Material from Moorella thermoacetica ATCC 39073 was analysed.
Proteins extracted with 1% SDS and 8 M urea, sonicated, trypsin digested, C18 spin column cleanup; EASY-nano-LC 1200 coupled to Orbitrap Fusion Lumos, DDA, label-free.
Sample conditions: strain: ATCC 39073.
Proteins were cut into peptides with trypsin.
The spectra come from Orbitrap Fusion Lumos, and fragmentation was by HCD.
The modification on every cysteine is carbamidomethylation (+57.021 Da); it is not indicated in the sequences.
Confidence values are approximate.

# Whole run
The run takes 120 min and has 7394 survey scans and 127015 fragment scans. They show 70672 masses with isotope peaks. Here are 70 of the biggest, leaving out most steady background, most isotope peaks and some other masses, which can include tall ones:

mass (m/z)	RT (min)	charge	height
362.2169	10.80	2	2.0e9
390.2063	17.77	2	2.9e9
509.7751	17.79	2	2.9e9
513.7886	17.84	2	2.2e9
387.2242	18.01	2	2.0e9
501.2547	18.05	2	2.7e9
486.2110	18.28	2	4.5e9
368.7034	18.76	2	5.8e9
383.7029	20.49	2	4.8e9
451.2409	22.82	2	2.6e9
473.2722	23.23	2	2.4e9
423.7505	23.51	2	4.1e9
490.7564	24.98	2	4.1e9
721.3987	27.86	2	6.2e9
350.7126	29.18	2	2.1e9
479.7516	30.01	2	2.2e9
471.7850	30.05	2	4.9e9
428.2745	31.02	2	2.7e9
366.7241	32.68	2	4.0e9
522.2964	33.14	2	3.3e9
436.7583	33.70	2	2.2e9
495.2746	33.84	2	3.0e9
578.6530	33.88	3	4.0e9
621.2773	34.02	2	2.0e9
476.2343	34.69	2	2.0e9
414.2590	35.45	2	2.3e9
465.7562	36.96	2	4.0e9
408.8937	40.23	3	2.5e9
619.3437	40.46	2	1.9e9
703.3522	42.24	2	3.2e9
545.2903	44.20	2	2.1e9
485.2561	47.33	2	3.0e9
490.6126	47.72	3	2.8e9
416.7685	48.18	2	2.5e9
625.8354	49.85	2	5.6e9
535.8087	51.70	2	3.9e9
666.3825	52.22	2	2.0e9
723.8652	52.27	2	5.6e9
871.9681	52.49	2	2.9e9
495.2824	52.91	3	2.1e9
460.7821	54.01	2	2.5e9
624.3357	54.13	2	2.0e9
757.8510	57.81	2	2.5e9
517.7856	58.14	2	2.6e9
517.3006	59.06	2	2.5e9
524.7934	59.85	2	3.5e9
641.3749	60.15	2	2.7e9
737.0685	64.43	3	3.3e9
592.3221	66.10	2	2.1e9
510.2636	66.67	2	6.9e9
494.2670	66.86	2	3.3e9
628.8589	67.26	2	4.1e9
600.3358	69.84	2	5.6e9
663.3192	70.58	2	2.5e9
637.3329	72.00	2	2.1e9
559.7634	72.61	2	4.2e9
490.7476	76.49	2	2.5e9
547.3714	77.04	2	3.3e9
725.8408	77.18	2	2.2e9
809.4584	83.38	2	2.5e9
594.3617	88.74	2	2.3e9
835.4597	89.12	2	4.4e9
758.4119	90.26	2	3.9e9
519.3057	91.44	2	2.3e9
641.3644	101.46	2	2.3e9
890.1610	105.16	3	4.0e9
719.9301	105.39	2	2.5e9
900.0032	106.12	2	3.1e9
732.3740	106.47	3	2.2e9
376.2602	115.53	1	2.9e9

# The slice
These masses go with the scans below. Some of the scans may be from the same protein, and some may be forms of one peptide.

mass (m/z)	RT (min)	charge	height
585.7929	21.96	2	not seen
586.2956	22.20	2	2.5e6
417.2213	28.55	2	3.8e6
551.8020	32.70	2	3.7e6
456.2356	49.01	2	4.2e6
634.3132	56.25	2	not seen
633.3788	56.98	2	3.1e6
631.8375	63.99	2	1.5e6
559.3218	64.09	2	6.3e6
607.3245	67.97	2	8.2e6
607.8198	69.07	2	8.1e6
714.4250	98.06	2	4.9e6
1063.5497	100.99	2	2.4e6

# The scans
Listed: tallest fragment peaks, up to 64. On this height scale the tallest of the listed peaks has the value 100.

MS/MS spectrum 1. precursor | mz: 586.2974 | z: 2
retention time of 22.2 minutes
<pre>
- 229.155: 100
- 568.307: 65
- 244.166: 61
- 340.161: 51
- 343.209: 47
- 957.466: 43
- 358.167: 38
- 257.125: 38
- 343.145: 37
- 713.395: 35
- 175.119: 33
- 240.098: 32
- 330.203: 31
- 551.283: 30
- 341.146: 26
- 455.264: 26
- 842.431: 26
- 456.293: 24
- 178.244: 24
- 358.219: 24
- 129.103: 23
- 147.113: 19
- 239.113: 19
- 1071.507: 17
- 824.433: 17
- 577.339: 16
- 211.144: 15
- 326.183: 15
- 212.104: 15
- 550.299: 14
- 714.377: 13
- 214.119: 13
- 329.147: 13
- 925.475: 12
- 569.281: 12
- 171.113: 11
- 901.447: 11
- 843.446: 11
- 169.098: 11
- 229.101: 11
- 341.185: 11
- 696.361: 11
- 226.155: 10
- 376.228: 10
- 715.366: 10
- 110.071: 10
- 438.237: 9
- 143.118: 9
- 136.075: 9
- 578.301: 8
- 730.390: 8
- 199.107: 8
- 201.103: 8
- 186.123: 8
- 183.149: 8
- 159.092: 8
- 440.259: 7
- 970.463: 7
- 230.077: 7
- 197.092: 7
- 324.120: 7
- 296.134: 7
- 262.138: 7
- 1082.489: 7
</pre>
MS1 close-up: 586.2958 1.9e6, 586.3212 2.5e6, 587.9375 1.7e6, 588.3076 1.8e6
Assigned peaks: 175.119 y1 +R | 343.209 y3 +PA | 456.293 y4 +L | 713.395 y6 +QE | 842.431 y7 +E | 957.466 y8 +D | 1071.507 y9 +N | 214.119 b2 +VN | 329.147 b3 +D | 326.183 y3-NH3 | 568.307 y5-NH3 | 696.361 y6-NH3 | 824.433 y7-H2O | 197.092 b2-NH3 | 186.123 a2
Best candidate: VNDEQELPAR via the M+1 peak [0.90]
Protein: DUF115 domain-containing protein (Moth_0762, Q2RKF9)

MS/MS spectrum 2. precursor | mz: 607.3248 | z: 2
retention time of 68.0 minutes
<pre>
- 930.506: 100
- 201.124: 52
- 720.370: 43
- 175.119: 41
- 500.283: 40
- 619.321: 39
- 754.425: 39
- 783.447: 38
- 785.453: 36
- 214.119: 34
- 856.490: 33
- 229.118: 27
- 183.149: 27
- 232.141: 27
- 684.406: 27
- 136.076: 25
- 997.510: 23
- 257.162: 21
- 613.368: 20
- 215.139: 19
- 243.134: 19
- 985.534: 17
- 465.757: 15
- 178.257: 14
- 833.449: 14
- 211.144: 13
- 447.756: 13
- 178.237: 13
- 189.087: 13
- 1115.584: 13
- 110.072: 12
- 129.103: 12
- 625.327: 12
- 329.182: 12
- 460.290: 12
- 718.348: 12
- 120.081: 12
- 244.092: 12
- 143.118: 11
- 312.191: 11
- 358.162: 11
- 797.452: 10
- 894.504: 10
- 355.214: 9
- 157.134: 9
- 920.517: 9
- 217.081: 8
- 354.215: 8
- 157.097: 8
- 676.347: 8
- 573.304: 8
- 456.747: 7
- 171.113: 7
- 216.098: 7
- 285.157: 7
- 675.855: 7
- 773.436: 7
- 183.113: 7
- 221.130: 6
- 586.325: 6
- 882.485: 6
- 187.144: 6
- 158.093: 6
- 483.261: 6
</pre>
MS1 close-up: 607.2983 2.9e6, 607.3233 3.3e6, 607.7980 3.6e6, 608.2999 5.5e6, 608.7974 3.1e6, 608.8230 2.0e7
Assigned peaks: 175.119 y1 +R | 500.283 y4 +PLD | 613.368 y5 +L | 684.406 y6 +A | 785.453 y7 +T | 856.490 y8 +A | 985.534 y9 +E | 229.118 b2 +DL | 358.162 b3 +E | 158.093 y1-NH3 | 483.261 y4-NH3 | 201.124 a2
Best candidate: DLEATALPLDR [0.99]
Protein: DUF115 domain-containing protein (Moth_0762, Q2RKF9)

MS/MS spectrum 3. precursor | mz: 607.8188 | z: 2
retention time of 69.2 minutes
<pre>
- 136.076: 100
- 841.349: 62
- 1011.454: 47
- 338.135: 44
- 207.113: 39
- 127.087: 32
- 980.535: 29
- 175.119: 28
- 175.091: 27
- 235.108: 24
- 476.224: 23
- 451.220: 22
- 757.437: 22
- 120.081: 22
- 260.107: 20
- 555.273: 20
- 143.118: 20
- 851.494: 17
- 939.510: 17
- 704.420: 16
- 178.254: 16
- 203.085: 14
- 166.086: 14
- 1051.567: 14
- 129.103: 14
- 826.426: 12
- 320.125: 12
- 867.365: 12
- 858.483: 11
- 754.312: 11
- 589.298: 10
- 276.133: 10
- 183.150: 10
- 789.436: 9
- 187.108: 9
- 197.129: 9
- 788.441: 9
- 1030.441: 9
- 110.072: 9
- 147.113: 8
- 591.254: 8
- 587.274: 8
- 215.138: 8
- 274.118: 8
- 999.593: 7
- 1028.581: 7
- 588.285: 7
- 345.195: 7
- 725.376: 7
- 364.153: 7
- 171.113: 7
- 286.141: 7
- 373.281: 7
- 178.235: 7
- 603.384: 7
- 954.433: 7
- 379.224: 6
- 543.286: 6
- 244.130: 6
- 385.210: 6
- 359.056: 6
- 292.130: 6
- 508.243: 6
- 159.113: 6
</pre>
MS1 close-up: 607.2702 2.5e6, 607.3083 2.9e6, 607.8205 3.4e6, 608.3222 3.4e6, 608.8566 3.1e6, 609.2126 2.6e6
Assigned peaks: 147.113 y1 +K | 373.281 y3 +IL | 704.420 y6 +TTE | 851.494 y7 +F | 980.535 y8 +E | 1051.567 y9 +A | 235.108 b2 +YA | 364.153 b3 +E | 129.103 y1-H2O | 207.113 a2 | 120.081 imm F | 136.076 imm Y
Best candidate: YAEFTTEILK [0.99]
Protein: DUF115 domain-containing protein (Moth_0762, Q2RKF9)

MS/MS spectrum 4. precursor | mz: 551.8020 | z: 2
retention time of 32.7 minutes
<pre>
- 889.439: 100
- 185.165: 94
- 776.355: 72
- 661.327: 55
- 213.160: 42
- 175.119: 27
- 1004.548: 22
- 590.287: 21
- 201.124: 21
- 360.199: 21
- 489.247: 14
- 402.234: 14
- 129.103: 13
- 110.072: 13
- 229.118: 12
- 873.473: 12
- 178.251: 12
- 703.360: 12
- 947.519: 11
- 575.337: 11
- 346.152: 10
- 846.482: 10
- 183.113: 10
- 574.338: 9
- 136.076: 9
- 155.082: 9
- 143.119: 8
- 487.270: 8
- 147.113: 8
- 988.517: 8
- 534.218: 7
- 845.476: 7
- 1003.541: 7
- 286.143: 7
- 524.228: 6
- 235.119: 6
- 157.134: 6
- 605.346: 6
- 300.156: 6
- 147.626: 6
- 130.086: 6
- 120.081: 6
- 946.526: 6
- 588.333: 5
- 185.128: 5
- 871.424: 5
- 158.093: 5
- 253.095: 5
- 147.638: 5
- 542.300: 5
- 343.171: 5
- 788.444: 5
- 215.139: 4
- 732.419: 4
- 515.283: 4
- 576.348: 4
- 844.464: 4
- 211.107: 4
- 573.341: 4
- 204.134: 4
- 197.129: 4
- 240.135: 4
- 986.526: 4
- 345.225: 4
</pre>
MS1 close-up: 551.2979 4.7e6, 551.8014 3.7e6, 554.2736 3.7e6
Assigned peaks: 175.119 y1 +R | 360.199 y4 +GGA | 489.247 y5 +E | 590.287 y6 +T | 661.327 y7 +A | 776.355 y8 +D | 889.439 y9 +I | 988.517 y10 +V | 213.160 b2 +LV | 158.093 y1-NH3 | 343.171 y4-NH3 | 871.424 y9-H2O | 185.165 a2 | 542.300 p-H2O^2+ | 201.124 ID-CO internal | 229.118 ID internal | 300.156 IDA internal
Best candidate: LVIDATEGGAR via the M+1 peak [0.99]
Protein: DUF115 domain-containing protein (Moth_0762, Q2RKF9)

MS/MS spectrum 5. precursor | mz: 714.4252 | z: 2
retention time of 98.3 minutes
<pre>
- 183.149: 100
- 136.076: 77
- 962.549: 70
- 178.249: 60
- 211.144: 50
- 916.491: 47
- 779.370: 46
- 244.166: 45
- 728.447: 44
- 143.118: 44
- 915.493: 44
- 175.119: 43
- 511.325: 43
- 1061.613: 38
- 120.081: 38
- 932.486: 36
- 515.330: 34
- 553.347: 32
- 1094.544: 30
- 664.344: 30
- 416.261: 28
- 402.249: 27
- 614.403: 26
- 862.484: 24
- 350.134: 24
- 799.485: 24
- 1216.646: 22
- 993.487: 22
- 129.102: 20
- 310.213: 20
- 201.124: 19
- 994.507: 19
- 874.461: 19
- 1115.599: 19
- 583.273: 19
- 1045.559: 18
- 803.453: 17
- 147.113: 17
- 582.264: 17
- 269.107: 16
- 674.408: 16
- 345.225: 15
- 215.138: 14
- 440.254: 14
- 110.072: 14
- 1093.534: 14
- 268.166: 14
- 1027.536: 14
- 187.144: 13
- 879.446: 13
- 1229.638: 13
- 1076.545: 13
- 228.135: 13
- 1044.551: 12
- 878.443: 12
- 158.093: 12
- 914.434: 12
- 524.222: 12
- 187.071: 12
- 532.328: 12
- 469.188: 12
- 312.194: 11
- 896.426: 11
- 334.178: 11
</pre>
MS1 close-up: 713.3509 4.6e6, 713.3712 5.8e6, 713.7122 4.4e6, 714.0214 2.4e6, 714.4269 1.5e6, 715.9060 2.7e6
Assigned peaks: 175.119 y1 +R | 532.328 y4 +IFP | 728.447 y6 +PV | 799.485 y7 +A | 962.549 y8 +Y | 1061.613 y9 +V | 158.093 y1-NH3 | 129.102 a2 | 268.166 APV internal | 310.213 VPL internal | 120.081 imm F | 136.076 imm Y
Best candidate: GVPLVYAPVIFPR [0.99]
Protein: DUF115 domain-containing protein (Moth_0762, Q2RKF9)
Probably mixed in: GIYGEYLINAQGEDVVAGIR (3+, m/z 713.04): 334.178 b3 | 345.225 y3 | 416.261 y4 | 515.330 y5 | 614.403 y6 | 915.493 y9

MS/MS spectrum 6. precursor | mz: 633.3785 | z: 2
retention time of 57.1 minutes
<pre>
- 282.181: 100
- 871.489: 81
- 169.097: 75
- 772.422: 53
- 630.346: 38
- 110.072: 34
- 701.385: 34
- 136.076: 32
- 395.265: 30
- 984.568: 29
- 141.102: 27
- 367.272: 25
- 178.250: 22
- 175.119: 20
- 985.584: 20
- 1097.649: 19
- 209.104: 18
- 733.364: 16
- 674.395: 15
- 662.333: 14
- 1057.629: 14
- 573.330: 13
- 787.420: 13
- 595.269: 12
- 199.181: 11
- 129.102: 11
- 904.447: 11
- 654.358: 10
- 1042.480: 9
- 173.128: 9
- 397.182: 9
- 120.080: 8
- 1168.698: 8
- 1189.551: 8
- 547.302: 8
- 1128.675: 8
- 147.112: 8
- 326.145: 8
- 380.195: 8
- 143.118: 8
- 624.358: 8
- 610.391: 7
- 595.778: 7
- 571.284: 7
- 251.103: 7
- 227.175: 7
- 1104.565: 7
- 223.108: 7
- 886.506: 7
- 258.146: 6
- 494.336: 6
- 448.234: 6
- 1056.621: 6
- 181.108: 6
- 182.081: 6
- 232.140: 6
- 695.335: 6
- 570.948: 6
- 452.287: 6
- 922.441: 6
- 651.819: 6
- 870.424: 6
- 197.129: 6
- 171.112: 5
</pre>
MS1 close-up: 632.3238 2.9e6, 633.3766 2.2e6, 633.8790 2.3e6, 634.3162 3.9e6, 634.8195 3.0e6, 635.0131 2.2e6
Assigned peaks: 147.112 y1 +K | 573.330 y5 | 630.346 y6 +G | 701.385 y7 +A | 772.422 y8 +A | 871.489 y9 +V | 984.568 y10 +I | 1097.649 y11 +L | 1168.698 y12 +A | 169.097 b2 +PA | 282.181 b3 +L | 395.265 b4 +I | 494.336 b5 +V | 129.102 y1-H2O | 258.146 y2-H2O | 141.102 a2 | 367.272 a4 | 143.118 VA-CO internal | 171.112 VA internal | 199.181 LI-CO internal | 227.175 LI internal
Best candidate: PALIVAAGPSLEK [0.99]
Protein: DUF115 domain-containing protein (Moth_0762, Q2RKF9)

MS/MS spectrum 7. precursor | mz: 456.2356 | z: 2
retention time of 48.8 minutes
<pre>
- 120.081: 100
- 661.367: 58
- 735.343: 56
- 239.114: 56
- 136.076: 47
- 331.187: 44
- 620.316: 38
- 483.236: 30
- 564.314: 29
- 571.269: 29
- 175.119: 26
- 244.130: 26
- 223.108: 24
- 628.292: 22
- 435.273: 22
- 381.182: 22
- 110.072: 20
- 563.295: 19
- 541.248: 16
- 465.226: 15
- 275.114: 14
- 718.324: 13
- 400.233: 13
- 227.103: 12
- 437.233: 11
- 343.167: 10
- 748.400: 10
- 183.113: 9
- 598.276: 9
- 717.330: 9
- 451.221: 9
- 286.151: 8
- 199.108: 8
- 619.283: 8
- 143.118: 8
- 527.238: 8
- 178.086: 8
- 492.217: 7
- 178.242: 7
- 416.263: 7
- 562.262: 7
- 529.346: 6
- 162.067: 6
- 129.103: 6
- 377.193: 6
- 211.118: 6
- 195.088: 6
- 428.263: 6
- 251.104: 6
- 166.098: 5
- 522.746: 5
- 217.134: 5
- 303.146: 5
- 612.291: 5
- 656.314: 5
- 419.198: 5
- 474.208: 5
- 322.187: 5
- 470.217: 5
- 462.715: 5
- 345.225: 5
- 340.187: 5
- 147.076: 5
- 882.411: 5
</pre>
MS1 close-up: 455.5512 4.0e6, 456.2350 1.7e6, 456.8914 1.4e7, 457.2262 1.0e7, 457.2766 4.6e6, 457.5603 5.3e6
Assigned peaks: 175.119 y1 +R | 322.187 y2 +F | 435.273 y3 +L | 564.314 y4 +E | 661.367 y5 +P | 331.187 y5^2+ | 748.400 y6 +S | 251.104 b2 +YS | 223.108 a2 | 340.187 PEL internal | 120.081 imm F | 136.076 imm Y
Best candidate: YSPELFR [0.99]
Protein: DUF115 domain-containing protein (Moth_0762, Q2RKF9)

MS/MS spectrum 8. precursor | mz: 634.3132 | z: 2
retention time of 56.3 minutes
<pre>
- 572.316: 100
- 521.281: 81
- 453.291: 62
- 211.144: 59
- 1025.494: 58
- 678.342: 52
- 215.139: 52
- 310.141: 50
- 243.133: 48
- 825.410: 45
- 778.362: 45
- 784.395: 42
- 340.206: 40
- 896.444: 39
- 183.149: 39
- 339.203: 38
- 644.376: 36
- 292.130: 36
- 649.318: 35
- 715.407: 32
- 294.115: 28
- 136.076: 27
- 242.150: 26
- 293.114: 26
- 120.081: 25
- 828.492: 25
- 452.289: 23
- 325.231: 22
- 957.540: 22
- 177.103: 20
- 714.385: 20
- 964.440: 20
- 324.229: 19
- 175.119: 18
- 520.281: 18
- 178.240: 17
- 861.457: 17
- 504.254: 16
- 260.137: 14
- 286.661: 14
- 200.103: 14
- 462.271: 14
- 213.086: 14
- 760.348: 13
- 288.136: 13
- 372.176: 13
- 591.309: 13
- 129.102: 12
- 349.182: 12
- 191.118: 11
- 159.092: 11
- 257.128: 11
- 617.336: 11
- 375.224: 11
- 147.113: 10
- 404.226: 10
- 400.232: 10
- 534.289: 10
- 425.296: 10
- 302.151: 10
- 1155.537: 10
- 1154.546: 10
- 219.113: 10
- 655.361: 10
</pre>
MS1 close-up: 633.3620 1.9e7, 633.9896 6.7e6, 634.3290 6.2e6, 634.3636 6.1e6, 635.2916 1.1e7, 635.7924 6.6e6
Assigned peaks: 175.119 y1 +R | 349.182 y3 +SS | 462.271 y4 +L | 591.309 y5 +E | 678.342 y6 +S | 825.410 y7 +F | 896.444 y8 +A | 1025.494 y9 +E | 1154.546 y10 +E | 243.133 b2 +LE | 372.176 b3 +E | 215.139 a2 | 120.081 imm F
Best candidate: LEEAFSELSSR [0.99]
Protein: DUF115 domain-containing protein (Moth_0762, Q2RKF9)

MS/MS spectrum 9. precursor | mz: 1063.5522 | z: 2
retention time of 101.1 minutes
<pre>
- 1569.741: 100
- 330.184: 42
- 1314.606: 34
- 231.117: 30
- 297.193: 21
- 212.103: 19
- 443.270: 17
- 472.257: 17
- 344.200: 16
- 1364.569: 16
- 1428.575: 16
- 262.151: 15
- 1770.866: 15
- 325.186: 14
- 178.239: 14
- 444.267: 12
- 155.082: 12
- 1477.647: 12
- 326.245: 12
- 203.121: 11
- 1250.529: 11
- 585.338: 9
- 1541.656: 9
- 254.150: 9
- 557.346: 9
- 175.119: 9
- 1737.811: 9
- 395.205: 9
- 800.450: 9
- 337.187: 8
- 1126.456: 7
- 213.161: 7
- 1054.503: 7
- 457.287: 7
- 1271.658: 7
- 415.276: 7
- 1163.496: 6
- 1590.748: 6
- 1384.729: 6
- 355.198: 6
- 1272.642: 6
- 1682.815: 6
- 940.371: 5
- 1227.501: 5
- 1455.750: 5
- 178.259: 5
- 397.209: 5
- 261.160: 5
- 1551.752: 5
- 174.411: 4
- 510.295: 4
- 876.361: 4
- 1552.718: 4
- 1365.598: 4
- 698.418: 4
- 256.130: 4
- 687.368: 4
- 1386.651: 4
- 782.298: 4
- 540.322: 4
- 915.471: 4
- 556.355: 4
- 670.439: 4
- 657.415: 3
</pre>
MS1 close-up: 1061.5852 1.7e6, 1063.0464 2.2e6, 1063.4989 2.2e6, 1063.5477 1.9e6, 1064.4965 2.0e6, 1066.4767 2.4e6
Assigned peaks: nothing assigned
Best candidate: unassigned

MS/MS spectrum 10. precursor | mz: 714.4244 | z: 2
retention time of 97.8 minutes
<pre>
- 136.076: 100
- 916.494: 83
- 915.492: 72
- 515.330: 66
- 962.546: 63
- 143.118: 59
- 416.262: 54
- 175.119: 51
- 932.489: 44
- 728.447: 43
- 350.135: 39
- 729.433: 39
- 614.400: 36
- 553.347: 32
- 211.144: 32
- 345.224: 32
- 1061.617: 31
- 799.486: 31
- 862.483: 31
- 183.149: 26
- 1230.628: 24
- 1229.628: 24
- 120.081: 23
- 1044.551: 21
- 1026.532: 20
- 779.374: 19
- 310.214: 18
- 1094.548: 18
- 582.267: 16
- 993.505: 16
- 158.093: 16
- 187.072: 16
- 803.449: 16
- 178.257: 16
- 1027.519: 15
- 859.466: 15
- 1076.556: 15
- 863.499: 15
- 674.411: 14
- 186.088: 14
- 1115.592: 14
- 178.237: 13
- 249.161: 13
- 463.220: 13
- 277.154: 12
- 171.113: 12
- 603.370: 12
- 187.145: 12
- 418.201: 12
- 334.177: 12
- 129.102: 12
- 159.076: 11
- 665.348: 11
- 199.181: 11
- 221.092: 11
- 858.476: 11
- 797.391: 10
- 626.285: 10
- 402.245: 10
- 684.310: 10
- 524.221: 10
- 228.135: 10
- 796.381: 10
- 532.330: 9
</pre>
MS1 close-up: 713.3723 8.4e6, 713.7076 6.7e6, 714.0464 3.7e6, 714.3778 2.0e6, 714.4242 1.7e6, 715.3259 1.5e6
Same precursor as scan 5. Shared peaks include that scan's y1, y4, y6, y7, y8 and y9.
Assigned peaks: 175.119 y1 +R | 532.330 y4 +IFP | 728.447 y6 +PV | 799.486 y7 +A | 962.546 y8 +Y | 1061.617 y9 +V | 158.093 y1-NH3 | 129.102 a2 | 310.214 VPL internal | 120.081 imm F | 136.076 imm Y
Best candidate: GVPLVYAPVIFPR [0.99]
Protein: DUF115 domain-containing protein (Moth_0762, Q2RKF9)
Probably mixed in: GIYGEYLINAQGEDVVAGIR (3+, m/z 713.04): 171.113 b2 | 334.177 b3 | 345.224 y3 | 416.262 y4 | 515.330 y5 | 614.400 y6 | 729.433 y7 | 858.476 y8 | 915.492 y9 | 1094.548 b10

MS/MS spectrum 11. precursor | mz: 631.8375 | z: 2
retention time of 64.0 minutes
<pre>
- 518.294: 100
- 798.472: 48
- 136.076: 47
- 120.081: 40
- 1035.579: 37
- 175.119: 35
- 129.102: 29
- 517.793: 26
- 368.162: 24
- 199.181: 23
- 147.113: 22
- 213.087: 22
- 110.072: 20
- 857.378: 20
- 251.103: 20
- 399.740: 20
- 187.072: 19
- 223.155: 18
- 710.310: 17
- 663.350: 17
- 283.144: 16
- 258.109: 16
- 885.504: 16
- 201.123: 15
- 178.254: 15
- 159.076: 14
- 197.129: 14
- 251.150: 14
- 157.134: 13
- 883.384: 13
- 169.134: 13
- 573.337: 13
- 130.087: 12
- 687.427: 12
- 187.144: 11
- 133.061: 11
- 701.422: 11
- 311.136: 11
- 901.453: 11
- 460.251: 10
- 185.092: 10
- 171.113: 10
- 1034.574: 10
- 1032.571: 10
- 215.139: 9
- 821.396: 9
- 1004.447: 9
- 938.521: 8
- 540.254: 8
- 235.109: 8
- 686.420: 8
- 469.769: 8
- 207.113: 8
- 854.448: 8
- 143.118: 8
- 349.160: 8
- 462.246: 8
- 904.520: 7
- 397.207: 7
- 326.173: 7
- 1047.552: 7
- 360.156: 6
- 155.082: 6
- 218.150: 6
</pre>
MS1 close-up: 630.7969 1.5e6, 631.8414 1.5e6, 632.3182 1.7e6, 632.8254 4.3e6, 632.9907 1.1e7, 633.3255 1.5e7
Assigned peaks: 147.113 y1 +K | 218.150 y2 +A | 701.422 y7 | 798.472 y8 +P | 399.740 y8^2+ | 885.504 y9 +S | 1032.571 y10 +F | 129.102 y1-H2O | 130.087 y1-NH3 | 201.123 y2-NH3 | 213.087 b2-H2O | 360.156 b3-H2O | 397.207 PGEI internal | 120.081 imm F
Best candidate: ETFSPGEIIAAK [0.99]
Protein: DUF115 domain-containing protein (Moth_0762, Q2RKF9)

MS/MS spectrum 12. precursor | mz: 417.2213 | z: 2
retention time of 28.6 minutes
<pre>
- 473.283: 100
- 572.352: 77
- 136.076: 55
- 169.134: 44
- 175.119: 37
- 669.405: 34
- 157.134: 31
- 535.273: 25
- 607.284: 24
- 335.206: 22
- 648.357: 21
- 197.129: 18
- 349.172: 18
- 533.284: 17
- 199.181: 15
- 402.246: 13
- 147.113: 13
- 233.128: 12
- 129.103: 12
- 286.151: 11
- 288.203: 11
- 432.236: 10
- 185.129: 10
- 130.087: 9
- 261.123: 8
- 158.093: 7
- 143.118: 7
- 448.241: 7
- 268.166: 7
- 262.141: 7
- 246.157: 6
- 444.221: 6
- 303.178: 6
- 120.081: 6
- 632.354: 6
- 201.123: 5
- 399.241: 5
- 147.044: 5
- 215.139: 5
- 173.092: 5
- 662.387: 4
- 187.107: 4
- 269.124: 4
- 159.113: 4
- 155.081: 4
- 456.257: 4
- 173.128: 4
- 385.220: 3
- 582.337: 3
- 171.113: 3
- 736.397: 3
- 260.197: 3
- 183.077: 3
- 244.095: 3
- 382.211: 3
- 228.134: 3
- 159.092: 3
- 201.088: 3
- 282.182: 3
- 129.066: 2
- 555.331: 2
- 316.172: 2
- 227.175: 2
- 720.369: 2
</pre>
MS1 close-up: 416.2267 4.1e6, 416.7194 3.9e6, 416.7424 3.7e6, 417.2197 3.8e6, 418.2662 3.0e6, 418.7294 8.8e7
Assigned peaks: 175.119 y1 +R | 246.157 y2 +A | 432.236 y3 +W | 533.284 y4 +T | 632.354 y5 +V | 201.088 b2 +EA | 158.093 y1-NH3 | 183.077 b2-H2O | 173.092 a2 | 159.092 imm W
Best candidate: EAVTWAR via the M+1 peak [0.70]; alternatively something else [0.30]
Protein: DUF115 domain-containing protein (Moth_0762, Q2RKF9), if the peptide is right

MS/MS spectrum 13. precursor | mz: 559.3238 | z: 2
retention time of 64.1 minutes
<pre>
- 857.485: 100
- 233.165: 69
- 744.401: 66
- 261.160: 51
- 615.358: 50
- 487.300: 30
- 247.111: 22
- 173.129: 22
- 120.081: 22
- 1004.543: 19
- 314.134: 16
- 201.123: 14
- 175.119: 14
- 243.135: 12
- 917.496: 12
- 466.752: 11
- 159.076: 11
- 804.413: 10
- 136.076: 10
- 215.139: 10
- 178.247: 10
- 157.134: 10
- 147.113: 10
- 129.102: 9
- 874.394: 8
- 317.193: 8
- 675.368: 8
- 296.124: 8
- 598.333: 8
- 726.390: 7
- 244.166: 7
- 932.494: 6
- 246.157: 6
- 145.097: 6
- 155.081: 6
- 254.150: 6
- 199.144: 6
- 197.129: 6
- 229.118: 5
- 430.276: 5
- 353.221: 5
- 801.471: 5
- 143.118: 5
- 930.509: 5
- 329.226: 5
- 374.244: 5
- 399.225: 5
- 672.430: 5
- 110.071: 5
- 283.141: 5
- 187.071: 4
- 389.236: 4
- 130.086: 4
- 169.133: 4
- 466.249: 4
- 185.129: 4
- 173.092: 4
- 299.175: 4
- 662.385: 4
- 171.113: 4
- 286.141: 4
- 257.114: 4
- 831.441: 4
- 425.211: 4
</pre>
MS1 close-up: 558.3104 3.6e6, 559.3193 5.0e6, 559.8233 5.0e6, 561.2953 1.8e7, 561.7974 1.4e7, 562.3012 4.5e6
Assigned peaks: 175.119 y1 +R | 246.157 y2 +A | 317.193 y3 +A | 430.276 y4 +L | 487.300 y5 +G | 615.358 y6 +Q | 744.401 y7 +E | 857.485 y8 +L | 261.160 b2 +LF | 374.244 b3 +L | 598.333 y6-NH3 | 726.390 y7-H2O | 233.165 a2 | 143.118 GL-CO internal | 157.134 LA-CO internal | 171.113 GL internal | 185.129 LA internal | 215.139 LE-CO internal | 243.135 LE internal | 120.081 imm F
Best candidate: LFLEQGLAAR [0.99]
Protein: DUF115 domain-containing protein (Moth_0762, Q2RKF9)

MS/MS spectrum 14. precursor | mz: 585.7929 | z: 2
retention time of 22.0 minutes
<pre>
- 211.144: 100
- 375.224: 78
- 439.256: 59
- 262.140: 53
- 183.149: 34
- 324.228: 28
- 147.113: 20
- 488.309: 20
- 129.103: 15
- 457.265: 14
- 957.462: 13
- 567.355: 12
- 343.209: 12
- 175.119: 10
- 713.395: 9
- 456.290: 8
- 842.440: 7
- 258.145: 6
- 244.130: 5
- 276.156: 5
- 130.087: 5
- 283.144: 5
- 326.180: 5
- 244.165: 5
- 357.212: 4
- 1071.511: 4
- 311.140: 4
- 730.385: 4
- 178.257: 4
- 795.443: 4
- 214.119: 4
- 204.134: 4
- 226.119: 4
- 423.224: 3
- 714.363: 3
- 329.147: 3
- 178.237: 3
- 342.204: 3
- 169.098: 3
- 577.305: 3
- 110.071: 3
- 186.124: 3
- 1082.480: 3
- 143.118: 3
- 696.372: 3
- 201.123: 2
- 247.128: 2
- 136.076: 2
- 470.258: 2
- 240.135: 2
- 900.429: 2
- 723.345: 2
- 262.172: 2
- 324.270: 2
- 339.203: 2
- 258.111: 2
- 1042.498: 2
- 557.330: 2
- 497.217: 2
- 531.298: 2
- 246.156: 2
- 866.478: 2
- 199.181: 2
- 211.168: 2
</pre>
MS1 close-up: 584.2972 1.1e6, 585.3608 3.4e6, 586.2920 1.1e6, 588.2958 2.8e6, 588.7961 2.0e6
Assigned peaks: 175.119 y1 +R | 246.156 y2 +A | 343.209 y3 +P | 456.290 y4 +L | 713.395 y6 +QE | 842.440 y7 +E | 957.462 y8 +D | 1071.511 y9 +N | 214.119 b2 +VN | 329.147 b3 +D | 326.180 y3-NH3 | 696.372 y6-NH3 | 311.140 b3-H2O | 186.124 a2
Best candidate: VNDEQELPAR [0.90]
Protein: DUF115 domain-containing protein (Moth_0762, Q2RKF9)

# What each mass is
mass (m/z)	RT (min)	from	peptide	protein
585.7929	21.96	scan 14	VNDEQELPAR	DUF115 domain-containing protein (Q2RKF9)
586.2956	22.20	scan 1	VNDEQELPAR via the M+1 peak	DUF115 domain-containing protein (Q2RKF9)
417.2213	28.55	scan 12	EAVTWAR via the M+1 peak (uncertain)	DUF115 domain-containing protein (Q2RKF9), if the peptide is right
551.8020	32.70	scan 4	LVIDATEGGAR via the M+1 peak	DUF115 domain-containing protein (Q2RKF9)
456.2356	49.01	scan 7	YSPELFR	DUF115 domain-containing protein (Q2RKF9)
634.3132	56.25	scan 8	LEEAFSELSSR	DUF115 domain-containing protein (Q2RKF9)
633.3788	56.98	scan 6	PALIVAAGPSLEK	DUF115 domain-containing protein (Q2RKF9)
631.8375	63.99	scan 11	ETFSPGEIIAAK	DUF115 domain-containing protein (Q2RKF9)
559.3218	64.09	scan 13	LFLEQGLAAR	DUF115 domain-containing protein (Q2RKF9)
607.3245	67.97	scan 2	DLEATALPLDR	DUF115 domain-containing protein (Q2RKF9)
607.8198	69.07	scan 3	YAEFTTEILK	DUF115 domain-containing protein (Q2RKF9)
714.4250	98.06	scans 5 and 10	GVPLVYAPVIFPR	DUF115 domain-containing protein (Q2RKF9)
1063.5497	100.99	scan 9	unassigned	-

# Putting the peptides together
- Scans 1, 2, 3, 4, 5, 6, 7, 8, 10, 11, 13 and 14: 10 peptides of DUF115 domain-containing protein (Moth_0762, Q2RKF9). These scans cover residues 19-36, 233-245, 299-311, 435-445, 464-475, 490-500, 554-563, 575-584 and 602-611 of its 629 residues. Scan 12 may belong here too.